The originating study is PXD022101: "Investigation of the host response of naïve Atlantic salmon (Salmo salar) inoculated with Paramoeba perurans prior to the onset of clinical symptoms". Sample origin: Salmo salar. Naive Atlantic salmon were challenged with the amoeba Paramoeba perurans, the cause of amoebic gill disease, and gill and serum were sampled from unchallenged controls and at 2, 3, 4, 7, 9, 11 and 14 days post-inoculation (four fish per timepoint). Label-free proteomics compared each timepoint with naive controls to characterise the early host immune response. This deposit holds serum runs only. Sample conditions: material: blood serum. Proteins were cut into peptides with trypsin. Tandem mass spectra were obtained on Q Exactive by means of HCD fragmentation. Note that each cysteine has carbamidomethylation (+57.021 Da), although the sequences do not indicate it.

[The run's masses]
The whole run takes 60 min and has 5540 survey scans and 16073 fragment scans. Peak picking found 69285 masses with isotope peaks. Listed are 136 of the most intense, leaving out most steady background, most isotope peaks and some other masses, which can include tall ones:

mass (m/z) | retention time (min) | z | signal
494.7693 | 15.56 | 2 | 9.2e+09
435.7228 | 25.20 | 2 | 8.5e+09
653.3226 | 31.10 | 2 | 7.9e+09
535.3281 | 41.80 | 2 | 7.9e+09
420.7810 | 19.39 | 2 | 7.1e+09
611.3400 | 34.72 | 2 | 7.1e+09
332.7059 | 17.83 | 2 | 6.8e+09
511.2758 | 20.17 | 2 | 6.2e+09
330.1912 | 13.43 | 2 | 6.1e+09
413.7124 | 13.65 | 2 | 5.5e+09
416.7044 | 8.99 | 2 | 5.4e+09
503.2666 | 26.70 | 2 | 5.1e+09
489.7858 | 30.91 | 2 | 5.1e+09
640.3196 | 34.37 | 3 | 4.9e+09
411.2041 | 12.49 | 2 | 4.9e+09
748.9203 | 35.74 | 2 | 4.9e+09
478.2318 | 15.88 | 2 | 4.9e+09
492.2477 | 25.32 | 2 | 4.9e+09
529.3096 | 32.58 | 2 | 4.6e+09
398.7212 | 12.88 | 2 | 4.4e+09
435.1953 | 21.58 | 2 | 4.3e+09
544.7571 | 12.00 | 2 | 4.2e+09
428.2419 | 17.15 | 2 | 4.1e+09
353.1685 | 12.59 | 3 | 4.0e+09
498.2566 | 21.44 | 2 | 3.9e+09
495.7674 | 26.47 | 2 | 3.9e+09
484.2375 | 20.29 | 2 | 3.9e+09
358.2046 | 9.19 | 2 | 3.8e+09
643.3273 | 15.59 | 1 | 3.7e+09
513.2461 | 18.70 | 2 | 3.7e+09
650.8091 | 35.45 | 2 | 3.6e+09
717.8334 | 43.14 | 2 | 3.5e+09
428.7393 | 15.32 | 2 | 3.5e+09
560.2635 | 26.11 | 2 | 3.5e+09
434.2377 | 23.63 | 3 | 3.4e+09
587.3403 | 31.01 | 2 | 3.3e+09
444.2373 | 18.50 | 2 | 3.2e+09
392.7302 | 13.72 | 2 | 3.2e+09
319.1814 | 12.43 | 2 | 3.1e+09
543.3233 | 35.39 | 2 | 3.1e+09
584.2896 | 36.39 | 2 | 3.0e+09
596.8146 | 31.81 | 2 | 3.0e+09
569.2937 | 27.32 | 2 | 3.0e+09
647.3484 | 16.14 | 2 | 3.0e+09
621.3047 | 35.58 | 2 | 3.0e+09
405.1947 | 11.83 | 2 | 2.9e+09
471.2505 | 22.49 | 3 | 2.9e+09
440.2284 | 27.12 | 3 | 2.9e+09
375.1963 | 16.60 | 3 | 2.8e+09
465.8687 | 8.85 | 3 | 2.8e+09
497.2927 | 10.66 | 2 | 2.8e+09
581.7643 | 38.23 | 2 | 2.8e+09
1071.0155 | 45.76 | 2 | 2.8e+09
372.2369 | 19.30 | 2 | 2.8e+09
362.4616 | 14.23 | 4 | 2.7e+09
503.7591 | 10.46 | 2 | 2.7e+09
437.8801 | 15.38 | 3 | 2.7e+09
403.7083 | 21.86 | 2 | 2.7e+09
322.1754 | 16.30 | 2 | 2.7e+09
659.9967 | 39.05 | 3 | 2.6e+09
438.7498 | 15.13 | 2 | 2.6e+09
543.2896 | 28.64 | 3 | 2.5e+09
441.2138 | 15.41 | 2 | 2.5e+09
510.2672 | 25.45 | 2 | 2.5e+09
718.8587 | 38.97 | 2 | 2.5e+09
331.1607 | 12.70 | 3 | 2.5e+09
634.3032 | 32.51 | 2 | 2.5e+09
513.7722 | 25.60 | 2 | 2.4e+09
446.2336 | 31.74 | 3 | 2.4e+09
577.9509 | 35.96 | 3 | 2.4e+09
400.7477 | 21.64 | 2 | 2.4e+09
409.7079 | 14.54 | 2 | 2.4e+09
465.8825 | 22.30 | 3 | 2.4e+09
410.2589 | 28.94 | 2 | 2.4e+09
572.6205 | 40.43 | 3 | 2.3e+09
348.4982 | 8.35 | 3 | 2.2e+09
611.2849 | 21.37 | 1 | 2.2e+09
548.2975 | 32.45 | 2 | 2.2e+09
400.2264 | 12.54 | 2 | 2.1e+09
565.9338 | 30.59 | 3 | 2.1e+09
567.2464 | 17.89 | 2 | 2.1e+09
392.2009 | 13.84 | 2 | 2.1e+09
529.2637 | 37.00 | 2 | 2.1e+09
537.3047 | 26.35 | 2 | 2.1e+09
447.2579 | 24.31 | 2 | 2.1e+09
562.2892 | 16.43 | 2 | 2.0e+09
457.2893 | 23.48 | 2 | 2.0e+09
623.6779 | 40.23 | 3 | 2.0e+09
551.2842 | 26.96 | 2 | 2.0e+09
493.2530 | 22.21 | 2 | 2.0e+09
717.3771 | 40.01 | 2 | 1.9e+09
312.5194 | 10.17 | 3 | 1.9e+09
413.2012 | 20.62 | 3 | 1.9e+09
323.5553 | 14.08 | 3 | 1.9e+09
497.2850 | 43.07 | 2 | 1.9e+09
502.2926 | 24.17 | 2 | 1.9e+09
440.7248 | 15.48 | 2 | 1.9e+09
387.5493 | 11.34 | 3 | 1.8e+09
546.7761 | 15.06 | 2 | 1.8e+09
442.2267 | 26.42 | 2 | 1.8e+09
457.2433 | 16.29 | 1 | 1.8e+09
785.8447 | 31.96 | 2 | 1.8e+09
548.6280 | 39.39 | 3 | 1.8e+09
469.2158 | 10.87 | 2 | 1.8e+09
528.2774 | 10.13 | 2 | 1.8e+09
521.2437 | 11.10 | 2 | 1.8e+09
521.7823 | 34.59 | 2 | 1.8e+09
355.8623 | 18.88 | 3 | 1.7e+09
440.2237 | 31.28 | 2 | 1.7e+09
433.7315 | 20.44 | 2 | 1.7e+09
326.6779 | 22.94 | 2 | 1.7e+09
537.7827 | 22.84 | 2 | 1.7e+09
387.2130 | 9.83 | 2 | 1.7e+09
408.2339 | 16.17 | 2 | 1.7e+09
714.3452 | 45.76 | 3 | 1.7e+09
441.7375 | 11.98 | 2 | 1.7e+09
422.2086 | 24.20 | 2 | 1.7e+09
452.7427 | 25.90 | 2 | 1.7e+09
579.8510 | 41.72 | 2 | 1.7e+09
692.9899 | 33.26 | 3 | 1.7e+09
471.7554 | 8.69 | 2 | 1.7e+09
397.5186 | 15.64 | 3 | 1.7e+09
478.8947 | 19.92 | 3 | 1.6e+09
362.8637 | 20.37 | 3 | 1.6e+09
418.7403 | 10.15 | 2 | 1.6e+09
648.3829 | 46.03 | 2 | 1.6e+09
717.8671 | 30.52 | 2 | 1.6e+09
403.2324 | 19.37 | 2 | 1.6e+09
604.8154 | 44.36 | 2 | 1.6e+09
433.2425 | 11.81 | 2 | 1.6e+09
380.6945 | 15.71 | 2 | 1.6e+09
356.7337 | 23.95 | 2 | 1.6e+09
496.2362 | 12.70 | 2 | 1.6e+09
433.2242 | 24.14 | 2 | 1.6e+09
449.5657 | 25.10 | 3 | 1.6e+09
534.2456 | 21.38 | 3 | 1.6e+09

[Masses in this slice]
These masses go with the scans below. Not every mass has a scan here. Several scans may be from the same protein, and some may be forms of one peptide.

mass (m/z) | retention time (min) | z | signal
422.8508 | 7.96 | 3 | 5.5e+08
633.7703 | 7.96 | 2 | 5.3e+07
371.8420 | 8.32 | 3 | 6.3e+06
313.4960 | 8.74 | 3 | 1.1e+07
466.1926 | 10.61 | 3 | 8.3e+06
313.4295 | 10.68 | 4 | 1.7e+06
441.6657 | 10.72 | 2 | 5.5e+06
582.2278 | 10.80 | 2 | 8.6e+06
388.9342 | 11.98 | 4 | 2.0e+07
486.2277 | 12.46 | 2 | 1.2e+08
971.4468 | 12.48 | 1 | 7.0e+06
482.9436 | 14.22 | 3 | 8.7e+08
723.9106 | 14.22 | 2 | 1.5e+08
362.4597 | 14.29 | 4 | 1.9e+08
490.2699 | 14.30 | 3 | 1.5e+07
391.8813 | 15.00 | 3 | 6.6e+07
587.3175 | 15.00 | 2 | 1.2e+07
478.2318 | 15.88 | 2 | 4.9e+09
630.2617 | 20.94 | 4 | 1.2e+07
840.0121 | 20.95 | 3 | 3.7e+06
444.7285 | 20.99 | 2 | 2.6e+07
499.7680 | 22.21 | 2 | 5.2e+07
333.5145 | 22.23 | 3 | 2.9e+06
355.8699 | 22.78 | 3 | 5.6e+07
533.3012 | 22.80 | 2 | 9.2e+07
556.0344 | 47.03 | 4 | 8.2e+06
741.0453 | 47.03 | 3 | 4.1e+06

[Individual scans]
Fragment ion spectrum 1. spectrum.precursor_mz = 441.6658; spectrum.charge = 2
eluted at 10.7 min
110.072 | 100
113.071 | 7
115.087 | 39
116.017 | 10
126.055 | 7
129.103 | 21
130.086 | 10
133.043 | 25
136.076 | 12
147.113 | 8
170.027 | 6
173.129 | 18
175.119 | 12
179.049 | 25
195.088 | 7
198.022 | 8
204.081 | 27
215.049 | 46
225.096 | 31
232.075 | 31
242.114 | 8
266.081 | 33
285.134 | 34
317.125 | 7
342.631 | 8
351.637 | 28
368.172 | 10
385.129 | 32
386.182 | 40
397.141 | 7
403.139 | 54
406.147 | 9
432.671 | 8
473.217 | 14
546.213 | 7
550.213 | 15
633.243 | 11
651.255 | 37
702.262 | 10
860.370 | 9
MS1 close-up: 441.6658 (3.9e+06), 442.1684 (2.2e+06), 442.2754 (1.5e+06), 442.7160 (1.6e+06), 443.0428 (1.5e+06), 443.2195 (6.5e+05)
Suggested sequence: ACTFHSC, 0.99
Fragment matches: H immonium (110.072), C(cam) immonium (133.043), y1 (179.049), a2 (204.081), internal HS (225.096), b2 (232.075), y2 (266.081), internal FH (285.134), y5-H2O^2+ (317.125), internal TFH-H2O (368.172), y3-H2O (385.129), internal TFH (386.182), y6-H2O^2+ (397.141), y3 (403.139), y6^2+ (406.147), internal TFHS (473.217), internal CTFH (546.213), y4 (550.213), y5-H2O (633.243), y5 (651.255)

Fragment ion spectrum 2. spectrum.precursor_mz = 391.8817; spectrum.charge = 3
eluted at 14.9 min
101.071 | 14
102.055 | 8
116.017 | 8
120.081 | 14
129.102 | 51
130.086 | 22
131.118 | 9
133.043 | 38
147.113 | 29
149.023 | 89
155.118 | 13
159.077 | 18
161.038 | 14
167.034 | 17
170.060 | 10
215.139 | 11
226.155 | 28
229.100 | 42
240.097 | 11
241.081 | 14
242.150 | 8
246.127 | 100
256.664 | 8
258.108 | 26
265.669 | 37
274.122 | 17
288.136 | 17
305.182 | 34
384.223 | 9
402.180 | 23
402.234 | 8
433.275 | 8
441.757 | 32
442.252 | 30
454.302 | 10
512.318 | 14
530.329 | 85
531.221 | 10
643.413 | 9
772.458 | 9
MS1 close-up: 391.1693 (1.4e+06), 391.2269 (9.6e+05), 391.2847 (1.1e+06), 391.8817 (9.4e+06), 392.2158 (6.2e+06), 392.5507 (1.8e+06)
Suggested sequence: CLQEIPKGTK, 0.99
Fragment matches: Q immonium (101.071), E immonium (102.055), y1-H2O (129.102), y1-NH3 (130.086), a1 (133.043), y1 (147.113), internal GT (159.077), internal PK (226.155), internal QE-H2O (240.097), internal LQ (242.150), a2 (246.127), y5-H2O^2+ (256.664), internal QE (258.108), y5^2+ (265.669), b2 (274.122), y3 (305.182), internal PKGT (384.223), b3 (402.180), y4 (433.275), y8-H2O^2+ (441.757), y8-NH3^2+ (442.252), y5-H2O (512.318), y5 (530.329), b4 (531.221), y6 (643.413), y7 (772.458)

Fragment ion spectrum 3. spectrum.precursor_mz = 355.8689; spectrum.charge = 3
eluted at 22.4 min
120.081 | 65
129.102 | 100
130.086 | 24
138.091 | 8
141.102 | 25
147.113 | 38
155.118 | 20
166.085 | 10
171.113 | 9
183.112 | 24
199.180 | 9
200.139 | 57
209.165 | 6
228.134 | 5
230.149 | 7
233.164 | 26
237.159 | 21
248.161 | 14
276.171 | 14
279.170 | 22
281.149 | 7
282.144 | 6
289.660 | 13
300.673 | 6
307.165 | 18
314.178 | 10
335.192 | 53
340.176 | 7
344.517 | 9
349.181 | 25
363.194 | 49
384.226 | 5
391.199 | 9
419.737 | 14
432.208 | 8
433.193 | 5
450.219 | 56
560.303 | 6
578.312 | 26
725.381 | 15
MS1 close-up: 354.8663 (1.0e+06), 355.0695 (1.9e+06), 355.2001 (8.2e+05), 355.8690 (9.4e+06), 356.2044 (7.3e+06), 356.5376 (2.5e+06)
Suggested sequence: NLLFKDSTK, 0.99
Fragment matches: F immonium (120.081), y1-H2O (129.102), y1-NH3 (130.086), y1 (147.113), a2 (200.139), b2 (228.134), y2-H2O (230.149), y2 (248.161), internal FK (276.171), y5-NH3^2+ (281.149), y5^2+ (289.660), y3 (335.192), y6^2+ (363.194), internal FKD (391.199), y7^2+ (419.737), y4-H2O (432.208), y4-NH3 (433.193), y4 (450.219), y5-H2O (560.303), y5 (578.312), y6 (725.381)

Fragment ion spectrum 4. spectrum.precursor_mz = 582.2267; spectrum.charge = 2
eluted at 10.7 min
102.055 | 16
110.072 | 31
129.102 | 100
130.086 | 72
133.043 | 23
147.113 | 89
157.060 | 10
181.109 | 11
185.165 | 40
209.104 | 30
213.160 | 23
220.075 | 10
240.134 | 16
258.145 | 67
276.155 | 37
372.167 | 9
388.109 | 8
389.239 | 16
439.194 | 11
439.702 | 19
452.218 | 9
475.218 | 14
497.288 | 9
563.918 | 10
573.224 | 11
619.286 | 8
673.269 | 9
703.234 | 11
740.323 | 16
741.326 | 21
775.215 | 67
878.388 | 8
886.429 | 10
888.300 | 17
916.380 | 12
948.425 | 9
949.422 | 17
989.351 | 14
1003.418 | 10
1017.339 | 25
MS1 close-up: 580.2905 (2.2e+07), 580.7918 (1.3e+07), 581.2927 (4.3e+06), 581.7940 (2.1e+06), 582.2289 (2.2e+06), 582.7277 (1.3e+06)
Suggested sequence: CSDSTSDLEK with a sodium ion in place of a proton (+21.982 Da); the site is not settled, 0.90
Fragment matches: E immonium (102.055), y1-H2O (129.102), y1-NH3 (130.086), a1 (133.043), y1 (147.113), a2 (220.075), y2-H2O (258.145), y2 (276.155), y3 (389.239), prec-H2O^2+ (573.224), b7 (775.215), b8 (888.300), y8 (916.380), a9 (989.351), y9 (1003.418), b9 (1017.339)

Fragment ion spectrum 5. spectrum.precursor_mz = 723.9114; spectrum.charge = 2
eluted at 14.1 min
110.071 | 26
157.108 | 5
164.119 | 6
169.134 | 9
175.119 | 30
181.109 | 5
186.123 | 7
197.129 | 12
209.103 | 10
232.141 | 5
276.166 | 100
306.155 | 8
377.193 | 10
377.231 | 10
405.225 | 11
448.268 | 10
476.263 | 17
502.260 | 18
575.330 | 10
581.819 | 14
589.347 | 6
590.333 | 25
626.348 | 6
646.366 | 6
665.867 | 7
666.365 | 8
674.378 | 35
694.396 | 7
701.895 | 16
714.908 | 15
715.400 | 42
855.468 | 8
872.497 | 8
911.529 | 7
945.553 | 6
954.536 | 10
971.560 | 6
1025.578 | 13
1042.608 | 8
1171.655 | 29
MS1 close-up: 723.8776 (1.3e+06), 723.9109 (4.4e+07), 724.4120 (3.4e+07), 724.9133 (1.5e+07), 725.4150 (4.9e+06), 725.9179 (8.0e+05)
Suggested sequence: VPAHAVITRPETR, 0.99
Fragment matches: H immonium (110.071), y1-H2O (157.108), a2 (169.134), y1 (175.119), internal AH-CO (181.109), b2 (197.129), internal AH (209.103), y2 (276.166), internal PAH (306.155), internal PAHA (377.193), a4 (377.231), b4 (405.225), a5 (448.268), b5 (476.263), y4 (502.260), b6 (575.330), y10-NH3^2+ (581.819), internal PAHAVI (589.347), y10^2+ (590.333), y12-NH3^2+ (665.867), y12-NH3^2+ isotope (666.365), y12^2+ (674.378), prec-H2O^2+ (714.908), prec-NH3^2+ (715.400), y7-NH3 (855.468), y7 (872.497), b9 (945.553), y8-NH3 (954.536), y8 (971.560), b10-NH3 (1025.578), b10 (1042.608), b11 (1171.655)

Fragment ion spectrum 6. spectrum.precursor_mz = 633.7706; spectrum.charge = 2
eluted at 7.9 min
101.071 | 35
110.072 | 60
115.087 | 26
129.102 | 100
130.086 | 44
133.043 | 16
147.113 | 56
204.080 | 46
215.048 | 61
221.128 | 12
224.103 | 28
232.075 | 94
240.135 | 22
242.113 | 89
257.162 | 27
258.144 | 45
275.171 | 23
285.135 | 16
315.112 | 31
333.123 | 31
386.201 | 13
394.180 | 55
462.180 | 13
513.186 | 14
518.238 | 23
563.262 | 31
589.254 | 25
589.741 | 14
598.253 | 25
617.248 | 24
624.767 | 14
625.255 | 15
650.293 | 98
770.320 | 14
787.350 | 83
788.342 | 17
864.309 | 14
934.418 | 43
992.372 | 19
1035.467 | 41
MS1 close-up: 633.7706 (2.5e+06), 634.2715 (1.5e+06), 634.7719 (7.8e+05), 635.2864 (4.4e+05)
Relative to scan 1, this peptide measures about 384.21 Da heavier. The peaks in common include scan 1's b2. Shifted by that mass: scan 1's y1 to 563.262 (y4 here), y2 to 650.293 (y5 here), y3 to 787.350 (y6 here), y4 to 934.418 (y7 here), y5 to 1035.467 (y8 here).
Suggested sequence: ACTFHSCQQK, 0.99
Fragment matches: Q immonium (101.071), H immonium (110.072), y1-H2O (129.102), y1-NH3 (130.086), C(cam) immonium (133.043), y1 (147.113), a2 (204.080), b2 (232.075), y2-H2O (257.162), y2-NH3 (258.144), y2 (275.171), internal FH (285.135), b3-H2O (315.112), b3 (333.123), y3-NH3 (386.201), y6^2+ (394.180), b4-H2O (462.180), internal HSCQ (513.186), y8^2+ (518.238), y4 (563.262), a5 (589.254), y9-NH3^2+ (589.741), y9^2+ (598.253), b5 (617.248), prec-H2O^2+ (624.767), prec-NH3^2+ (625.255), y5 (650.293), y6-NH3 (770.320), y6 (787.350), b7 (864.309), y7 (934.418), b8 (992.372), y8 (1035.467)

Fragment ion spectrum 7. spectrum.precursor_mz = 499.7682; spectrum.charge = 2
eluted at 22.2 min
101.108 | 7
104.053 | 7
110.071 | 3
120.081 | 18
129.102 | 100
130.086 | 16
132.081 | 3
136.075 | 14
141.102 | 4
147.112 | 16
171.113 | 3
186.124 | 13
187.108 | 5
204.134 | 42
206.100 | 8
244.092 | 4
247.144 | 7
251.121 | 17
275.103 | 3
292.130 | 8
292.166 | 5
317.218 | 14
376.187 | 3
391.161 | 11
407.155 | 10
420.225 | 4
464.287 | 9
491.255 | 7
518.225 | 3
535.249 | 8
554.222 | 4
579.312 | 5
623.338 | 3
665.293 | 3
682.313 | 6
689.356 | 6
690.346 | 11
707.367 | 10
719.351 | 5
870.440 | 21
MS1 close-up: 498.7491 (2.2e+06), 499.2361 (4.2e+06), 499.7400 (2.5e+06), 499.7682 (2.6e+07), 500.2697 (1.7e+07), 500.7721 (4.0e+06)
Suggested sequence: KYQDFLGK, 0.99
Fragment matches: a1 (101.108), F immonium (120.081), y1-H2O (129.102), y1-NH3 (130.086), Y immonium (136.075), y1 (147.112), internal LG (171.113), y2-H2O (186.124), y2-NH3 (187.108), y2 (204.134), internal QD (244.092), internal YQ (292.130), b2 (292.166), y3 (317.218), internal DFL (376.187), internal QDF (391.161), internal YQD (407.155), b3 (420.225), y4 (464.287), prec-NH3^2+ (491.255), b4-NH3 (518.225), b4 (535.249), internal YQDF (554.222), y5 (579.312), b5-NH3 (665.293), b5 (682.313), y6-H2O (689.356), y6-NH3 (690.346), y6 (707.367), y7 (870.440)

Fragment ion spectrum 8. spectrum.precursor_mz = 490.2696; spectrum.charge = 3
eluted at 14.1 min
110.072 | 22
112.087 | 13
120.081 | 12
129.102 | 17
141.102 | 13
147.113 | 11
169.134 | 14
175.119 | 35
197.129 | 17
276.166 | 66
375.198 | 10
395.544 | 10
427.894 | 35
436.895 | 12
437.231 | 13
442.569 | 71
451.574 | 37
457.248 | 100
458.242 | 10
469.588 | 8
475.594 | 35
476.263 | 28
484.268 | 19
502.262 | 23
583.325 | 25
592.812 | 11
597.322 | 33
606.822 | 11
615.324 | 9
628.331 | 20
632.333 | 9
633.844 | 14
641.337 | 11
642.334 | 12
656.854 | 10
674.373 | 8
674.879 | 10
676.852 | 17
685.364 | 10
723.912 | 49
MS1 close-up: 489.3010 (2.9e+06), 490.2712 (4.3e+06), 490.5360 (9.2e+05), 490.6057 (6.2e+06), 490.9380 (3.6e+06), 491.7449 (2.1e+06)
Suggested sequence: VPAHAVITRPETR and a sodium ion in place of a proton (+21.982 Da), position not fixed by the fragments, 0.35
Fragment matches: H immonium (110.072), R-NH3 immonium (112.087), a2 (169.134), y1 (175.119), b2 (197.129), y2 (276.166), y12^3+ (457.248), b5 (476.263), prec-H2O^3+ (484.268), y10-NH3^2+ (592.812), b11^2+ (597.322), y11-NH3^2+ (628.331), y12-NH3^2+ (676.852), y12^2+ (685.364)

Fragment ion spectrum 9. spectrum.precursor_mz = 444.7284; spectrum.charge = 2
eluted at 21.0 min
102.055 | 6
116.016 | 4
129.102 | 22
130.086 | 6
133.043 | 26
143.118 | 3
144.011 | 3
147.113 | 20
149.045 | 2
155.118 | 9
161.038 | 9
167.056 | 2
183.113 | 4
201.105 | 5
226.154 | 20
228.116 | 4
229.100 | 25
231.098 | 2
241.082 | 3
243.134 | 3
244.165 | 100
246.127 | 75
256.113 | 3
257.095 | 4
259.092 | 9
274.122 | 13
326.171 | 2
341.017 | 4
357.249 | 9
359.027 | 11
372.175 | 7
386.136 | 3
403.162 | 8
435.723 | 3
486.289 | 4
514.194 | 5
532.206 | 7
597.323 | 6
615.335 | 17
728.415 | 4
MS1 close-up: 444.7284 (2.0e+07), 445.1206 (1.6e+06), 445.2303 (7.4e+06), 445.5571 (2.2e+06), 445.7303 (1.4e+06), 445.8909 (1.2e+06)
Suggested sequence: CLQ[Deamidated]EIPK, 0.99
Fragment matches: E immonium (102.055), y1-H2O (129.102), y1-NH3 (130.086), a1 (133.043), y1 (147.113), y2-H2O (226.154), internal Q[Deamidated]E-CO (231.098), internal Q[Deamidated]E-H2O (241.082), internal LQ[Deamidated] (243.134), y2 (244.165), a2 (246.127), b2-H2O (256.113), internal Q[Deamidated]E (259.092), b2 (274.122), y3 (357.249), internal LQ[Deamidated]E (372.175), b3-NH3 (386.136), b3 (403.162), prec-H2O^2+ (435.723), y4 (486.289), b4-H2O (514.194), b4 (532.206), y5-H2O (597.323), y5 (615.335), y6 (728.415)

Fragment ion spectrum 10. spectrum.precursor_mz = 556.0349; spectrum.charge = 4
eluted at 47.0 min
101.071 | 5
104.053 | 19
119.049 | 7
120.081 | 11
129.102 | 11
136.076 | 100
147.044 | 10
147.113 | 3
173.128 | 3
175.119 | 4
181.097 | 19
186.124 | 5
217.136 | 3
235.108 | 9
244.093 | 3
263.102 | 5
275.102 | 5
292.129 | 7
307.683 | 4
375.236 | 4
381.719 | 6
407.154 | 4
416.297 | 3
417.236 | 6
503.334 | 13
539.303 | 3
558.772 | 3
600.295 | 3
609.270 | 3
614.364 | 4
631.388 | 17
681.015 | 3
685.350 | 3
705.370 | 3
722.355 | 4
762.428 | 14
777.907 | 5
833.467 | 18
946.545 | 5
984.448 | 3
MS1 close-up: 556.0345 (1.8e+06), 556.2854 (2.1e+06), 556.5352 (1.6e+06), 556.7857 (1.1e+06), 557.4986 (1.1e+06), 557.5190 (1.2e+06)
Suggested sequence: YQDFLGKEYMIAMQSLRK, 0.99
Fragment matches: Q immonium (101.071), M immonium (104.053), F immonium (120.081), y1-H2O (129.102), Y immonium (136.076), y1 (147.113), internal GK (186.124), internal DF-CO (235.108), internal QD (244.093), internal DF (263.102), b2-NH3 (275.102), b2 (292.129), y5-NH3^2+ (307.683), y6^2+ (381.719), b3 (407.154), y3 (416.297), y7^2+ (417.236), y4 (503.334), y9^2+ (539.303), y5-NH3 (614.364), y5 (631.388), y11^2+ (685.350), y6 (762.428), y13^2+ (777.907), y7 (833.467), y8 (946.545)

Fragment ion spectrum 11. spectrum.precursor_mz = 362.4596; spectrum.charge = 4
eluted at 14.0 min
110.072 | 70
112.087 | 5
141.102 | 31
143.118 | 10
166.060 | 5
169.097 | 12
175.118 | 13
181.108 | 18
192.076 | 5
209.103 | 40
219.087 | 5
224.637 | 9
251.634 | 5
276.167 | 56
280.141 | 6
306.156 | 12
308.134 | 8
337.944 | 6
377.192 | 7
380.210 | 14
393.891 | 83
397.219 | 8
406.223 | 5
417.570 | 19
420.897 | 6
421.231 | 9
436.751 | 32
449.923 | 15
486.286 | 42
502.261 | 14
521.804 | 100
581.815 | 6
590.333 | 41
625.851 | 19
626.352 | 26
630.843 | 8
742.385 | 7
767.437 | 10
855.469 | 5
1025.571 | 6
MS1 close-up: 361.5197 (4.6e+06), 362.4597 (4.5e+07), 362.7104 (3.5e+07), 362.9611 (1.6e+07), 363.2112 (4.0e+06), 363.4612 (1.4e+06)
The same neutral mass as scan 5, in a different charge state and at about the same time. The peaks in common include that scan's y1, y2, y4 and y10^2+.
Suggested sequence: VPAHAVITRPETR, 0.99
Fragment matches: H immonium (110.072), R-NH3 immonium (112.087), internal PA-CO (141.102), internal PA (169.097), y1 (175.118), internal AH-CO (181.108), internal AH (209.103), y4^2+ (251.634), y2 (276.167), internal AHA (280.141), internal PAH (306.156), internal PAHA (377.192), y6^2+ (380.210), y10^3+ (393.891), y11^3+ (417.570), y7^2+ (436.751), y12^3+ (449.923), y8^2+ (486.286), y4 (502.261), y10-NH3^2+ (581.815), y10^2+ (590.333), y11^2+ (625.851), y11^2+ isotope (626.352), y6-NH3 (742.385), y7-NH3 (855.469)

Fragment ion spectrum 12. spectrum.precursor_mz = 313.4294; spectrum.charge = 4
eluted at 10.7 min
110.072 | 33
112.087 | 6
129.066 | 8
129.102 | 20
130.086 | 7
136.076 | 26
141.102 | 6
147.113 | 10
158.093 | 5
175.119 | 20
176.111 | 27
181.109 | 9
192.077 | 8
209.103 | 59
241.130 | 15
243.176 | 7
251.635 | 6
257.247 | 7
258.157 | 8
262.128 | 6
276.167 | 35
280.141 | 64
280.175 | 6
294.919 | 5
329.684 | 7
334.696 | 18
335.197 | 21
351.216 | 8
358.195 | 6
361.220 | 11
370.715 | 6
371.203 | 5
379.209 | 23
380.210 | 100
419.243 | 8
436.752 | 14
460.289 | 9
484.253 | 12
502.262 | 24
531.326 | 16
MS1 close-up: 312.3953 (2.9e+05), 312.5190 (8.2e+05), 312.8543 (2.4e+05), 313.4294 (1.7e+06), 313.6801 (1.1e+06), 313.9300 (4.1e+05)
Compared with scan 5, this peptide measures about 196.12 Da lighter. Shared peaks include that scan's y1, y2 and y4. Moved by the same mass: scan 5's b4 to 209.103 (b2 here), b5 to 280.141 (b3 here), b6 to 379.209 (b4 here).
Suggested sequence: AHAVITRPETR, 0.99
Fragment matches: H immonium (110.072), R-NH3 immonium (112.087), y1-NH3 (158.093), y1 (175.119), a2 (181.109), b2 (209.103), y4^2+ (251.635), y2-H2O (258.157), b3-H2O (262.128), y2 (276.167), b3 (280.141), y5^2+ (329.684), a4 (351.216), y6-H2O^2+ (371.203), b4 (379.209), y6^2+ (380.210), y7^2+ (436.752), y4-H2O (484.253), y4 (502.262)

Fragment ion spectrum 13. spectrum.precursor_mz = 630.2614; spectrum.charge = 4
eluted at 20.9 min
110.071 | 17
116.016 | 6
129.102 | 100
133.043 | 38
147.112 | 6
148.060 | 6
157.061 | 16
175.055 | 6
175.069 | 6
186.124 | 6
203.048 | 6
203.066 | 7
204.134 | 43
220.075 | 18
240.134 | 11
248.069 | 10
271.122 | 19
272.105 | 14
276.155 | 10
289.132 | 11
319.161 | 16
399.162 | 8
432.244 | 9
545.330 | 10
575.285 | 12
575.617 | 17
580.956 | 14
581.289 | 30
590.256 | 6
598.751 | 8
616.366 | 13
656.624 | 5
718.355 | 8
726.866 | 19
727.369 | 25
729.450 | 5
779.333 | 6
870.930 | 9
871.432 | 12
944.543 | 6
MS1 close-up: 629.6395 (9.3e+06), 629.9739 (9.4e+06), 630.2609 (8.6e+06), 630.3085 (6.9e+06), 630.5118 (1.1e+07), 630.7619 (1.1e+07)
Suggested sequence: CSDSTSDLEKACTFHSCQQKE, 0.90
Fragment matches: H immonium (110.071), a1 (133.043), y1 (148.060), a2 (220.075), b2 (248.069), y2 (276.155), y20^4+ (590.256), y16^3+ (656.624), y6 (779.333)

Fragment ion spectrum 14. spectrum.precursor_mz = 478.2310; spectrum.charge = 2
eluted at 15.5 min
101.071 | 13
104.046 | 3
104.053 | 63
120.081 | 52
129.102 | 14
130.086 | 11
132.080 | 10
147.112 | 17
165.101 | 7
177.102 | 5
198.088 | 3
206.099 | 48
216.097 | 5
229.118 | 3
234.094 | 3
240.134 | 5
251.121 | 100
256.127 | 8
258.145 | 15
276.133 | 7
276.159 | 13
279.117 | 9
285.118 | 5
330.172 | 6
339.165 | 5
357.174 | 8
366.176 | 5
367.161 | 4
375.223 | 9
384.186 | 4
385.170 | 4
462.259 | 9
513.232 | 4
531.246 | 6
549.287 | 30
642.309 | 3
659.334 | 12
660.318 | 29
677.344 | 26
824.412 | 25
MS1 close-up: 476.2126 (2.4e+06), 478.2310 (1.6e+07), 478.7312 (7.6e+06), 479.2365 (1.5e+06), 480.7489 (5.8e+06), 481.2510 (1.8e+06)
Suggested sequence: MFQSSVEK, 0.99
Fragment matches: Q immonium (101.071), M immonium (104.053), F immonium (120.081), y1-H2O (129.102), y1-NH3 (130.086), y1 (147.112), internal QS-H2O (198.088), internal QS (216.097), internal VE (229.118), a2 (251.121), y2-H2O (258.145), internal FQ (276.133), y2 (276.159), b2 (279.117), y6-H2O^2+ (330.172), y3 (375.223), y4 (462.259), y5 (549.287), y6-H2O (659.334), y6-NH3 (660.318), y6 (677.344), y7 (824.412)

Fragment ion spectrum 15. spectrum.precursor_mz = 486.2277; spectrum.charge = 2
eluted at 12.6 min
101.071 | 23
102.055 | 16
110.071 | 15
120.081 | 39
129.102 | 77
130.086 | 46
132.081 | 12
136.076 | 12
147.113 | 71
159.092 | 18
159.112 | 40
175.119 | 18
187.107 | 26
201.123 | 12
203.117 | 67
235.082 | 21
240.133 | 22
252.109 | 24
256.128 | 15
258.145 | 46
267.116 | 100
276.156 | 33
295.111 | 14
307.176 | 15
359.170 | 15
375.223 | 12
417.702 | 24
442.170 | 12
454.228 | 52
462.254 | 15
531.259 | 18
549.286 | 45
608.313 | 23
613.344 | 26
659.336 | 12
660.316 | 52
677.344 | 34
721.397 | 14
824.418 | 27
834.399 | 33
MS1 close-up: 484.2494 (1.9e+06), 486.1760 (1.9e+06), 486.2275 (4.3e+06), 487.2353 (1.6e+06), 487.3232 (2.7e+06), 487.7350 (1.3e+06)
Relative to scan 14, the neutral mass is about 15.99 Da heavier. The peaks in common include that scan's y1, y2, y3, y4, y5, y6 and y7. Shifted by that mass: scan 14's b2 to 295.111.
Suggested sequence: M[Oxidation]FQSSVEK, 0.99
Fragment matches: Q immonium (101.071), E immonium (102.055), F immonium (120.081), y1-H2O (129.102), y1-NH3 (130.086), y1 (147.113), internal SV-CO (159.112), internal SV (187.107), y2-H2O (258.145), a2 (267.116), y2 (276.156), b2 (295.111), b3-CH4SO (359.170), y3 (375.223), prec-CH4SO^2+ (454.228), y4 (462.254), y5 (549.286), y6-H2O (659.336), y6-NH3 (660.316), y6 (677.344), y7 (824.418)

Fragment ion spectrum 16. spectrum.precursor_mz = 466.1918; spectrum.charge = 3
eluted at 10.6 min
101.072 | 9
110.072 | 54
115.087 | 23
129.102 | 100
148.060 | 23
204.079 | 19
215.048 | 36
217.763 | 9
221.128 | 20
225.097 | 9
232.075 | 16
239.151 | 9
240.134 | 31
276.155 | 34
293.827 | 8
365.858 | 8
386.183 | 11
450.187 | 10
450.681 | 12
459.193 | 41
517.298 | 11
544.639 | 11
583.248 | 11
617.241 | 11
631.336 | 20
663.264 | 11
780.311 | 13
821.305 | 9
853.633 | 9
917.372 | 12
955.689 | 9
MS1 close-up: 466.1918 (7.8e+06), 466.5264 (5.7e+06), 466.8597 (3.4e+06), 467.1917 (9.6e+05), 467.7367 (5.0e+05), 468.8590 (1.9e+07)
Compared with scan 6, this peptide measures about 130.03 Da heavier. Shared peaks include that scan's b2 and b5. Shifted by that mass, divided by the ion's charge: scan 6's y5 to 780.311 (y6 here), y6 to 917.372 (y7 here), y6^2+ to 459.193 (y7^2+ here), y8^2+ to 583.248 (y9^2+ here), y9^2+ to 663.264 (y10^2+ here).
Suggested sequence: ACTFHSCQQ[Deamidated]KE, 0.50; alternatively ACTFHSCQ[Deamidated]QKE, 0.45
The doubt is over which residue is modified.
Fragment matches, taking the likeliest candidate: Q immonium (101.072), H immonium (110.072), y1 (148.060), a2 (204.079), internal HS (225.097), b2 (232.075), y2 (276.155), internal TFH (386.183), y7-H2O^2+ (450.187), y7-NH3^2+ (450.681), y7^2+ (459.193), y9^2+ (583.248), b5 (617.241), y10^2+ (663.264), y6 (780.311), y7 (917.372)

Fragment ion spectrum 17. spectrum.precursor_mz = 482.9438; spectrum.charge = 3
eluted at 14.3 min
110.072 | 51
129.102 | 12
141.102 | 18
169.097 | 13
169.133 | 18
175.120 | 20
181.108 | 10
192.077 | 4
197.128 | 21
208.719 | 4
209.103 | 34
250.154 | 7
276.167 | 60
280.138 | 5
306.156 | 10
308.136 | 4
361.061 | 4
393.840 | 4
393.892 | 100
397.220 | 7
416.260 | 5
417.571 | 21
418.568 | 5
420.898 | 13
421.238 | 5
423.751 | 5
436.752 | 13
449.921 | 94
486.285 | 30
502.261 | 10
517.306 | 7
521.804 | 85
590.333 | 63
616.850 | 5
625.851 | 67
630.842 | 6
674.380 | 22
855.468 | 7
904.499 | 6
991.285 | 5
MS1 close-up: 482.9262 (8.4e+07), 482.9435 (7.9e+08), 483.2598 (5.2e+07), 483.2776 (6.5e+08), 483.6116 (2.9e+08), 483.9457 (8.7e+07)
Same neutral mass as scan 11, in a different charge state and at about the same time. Shared peaks include scan 11's y4, y7^2+, y8^2+, y10^2+, y10^3+, y11^2+, y11^3+ and y12^3+.
Suggested sequence: VPAHAVITRPETR, 0.99
Fragment matches: H immonium (110.072), internal PA-CO (141.102), internal PA (169.097), a2 (169.133), y1 (175.120), internal AH-CO (181.108), b2 (197.128), internal AH (209.103), b3-H2O (250.154), y2 (276.167), internal AHA (280.138), internal PAH (306.156), y10^3+ (393.892), y11^3+ (417.571), y7^2+ (436.752), y12^3+ (449.921), y8^2+ (486.285), y4 (502.261), b10^2+ (521.804), y10^2+ (590.333), y11-H2O^2+ (616.850), y11^2+ (625.851), y12^2+ (674.380), y7-NH3 (855.468)

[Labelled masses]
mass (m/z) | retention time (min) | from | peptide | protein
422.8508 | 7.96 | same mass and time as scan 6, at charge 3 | ACTFHSCQQK | tf1 (or a close relative)
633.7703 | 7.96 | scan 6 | ACTFHSCQQK | tf1 (or a close relative)
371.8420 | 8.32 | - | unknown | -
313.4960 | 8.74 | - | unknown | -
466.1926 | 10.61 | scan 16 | ACTFHSCQQ[Deamidated]KE (site uncertain) | tf1 (or a close relative)
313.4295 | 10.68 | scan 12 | AHAVITRPETR | tf1 (or a close relative)
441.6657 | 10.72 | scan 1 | ACTFHSC | tf1 (or a close relative)
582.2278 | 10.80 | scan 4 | CSDSTSDLEK plus a sodium ion in place of a proton (+21.982 Da), site not determined | tf1 (or a close relative)
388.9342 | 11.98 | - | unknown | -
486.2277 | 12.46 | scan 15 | M[Oxidation]FQSSVEK | tf1 (or a close relative)
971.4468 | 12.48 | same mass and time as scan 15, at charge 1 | M[Oxidation]FQSSVEK | tf1 (or a close relative)
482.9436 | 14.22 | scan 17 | VPAHAVITRPETR | tf1 (or a close relative)
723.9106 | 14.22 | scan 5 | VPAHAVITRPETR | tf1 (or a close relative)
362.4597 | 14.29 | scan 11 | VPAHAVITRPETR | tf1 (or a close relative)
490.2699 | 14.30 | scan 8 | VPAHAVITRPETR with a sodium ion in place of a proton (+21.982 Da) (unlocalised) (only a guess) | tf1 (or a close relative), if the peptide is right
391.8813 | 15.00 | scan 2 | CLQEIPKGTK | tf1 (or a close relative)
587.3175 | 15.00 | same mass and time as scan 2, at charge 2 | CLQEIPKGTK | tf1 (or a close relative)
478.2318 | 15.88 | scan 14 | MFQSSVEK | tf1 (or a close relative)
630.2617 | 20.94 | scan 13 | CSDSTSDLEKACTFHSCQQKE | tf1 (or a close relative)
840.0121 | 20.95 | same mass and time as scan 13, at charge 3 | CSDSTSDLEKACTFHSCQQKE | tf1 (or a close relative)
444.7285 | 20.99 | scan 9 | CLQ[Deamidated]EIPK | tf1 (or a close relative)
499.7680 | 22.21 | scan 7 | KYQDFLGK | tf1 (or a close relative)
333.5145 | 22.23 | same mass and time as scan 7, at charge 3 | KYQDFLGK | tf1 (or a close relative)
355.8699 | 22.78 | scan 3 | NLLFKDSTK | tf1 (or a close relative)
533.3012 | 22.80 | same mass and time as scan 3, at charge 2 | NLLFKDSTK | tf1 (or a close relative)
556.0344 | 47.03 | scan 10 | YQDFLGKEYMIAMQSLRK | tf1 (or a close relative)
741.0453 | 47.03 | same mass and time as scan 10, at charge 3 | YQDFLGKEYMIAMQSLRK | tf1 (or a close relative)

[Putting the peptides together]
- Scans 1, 2, 3, 4, 5, 6, 7, 9, 10, 11, 12, 13, 14, 15, 16 and 17: 13 peptides of Serotransferrin-1 (tf1, P80426). These scans cover residues 588-600 and 625-690 of its 690 residues. Each could also come from a close relative. Scan 8 may belong here too.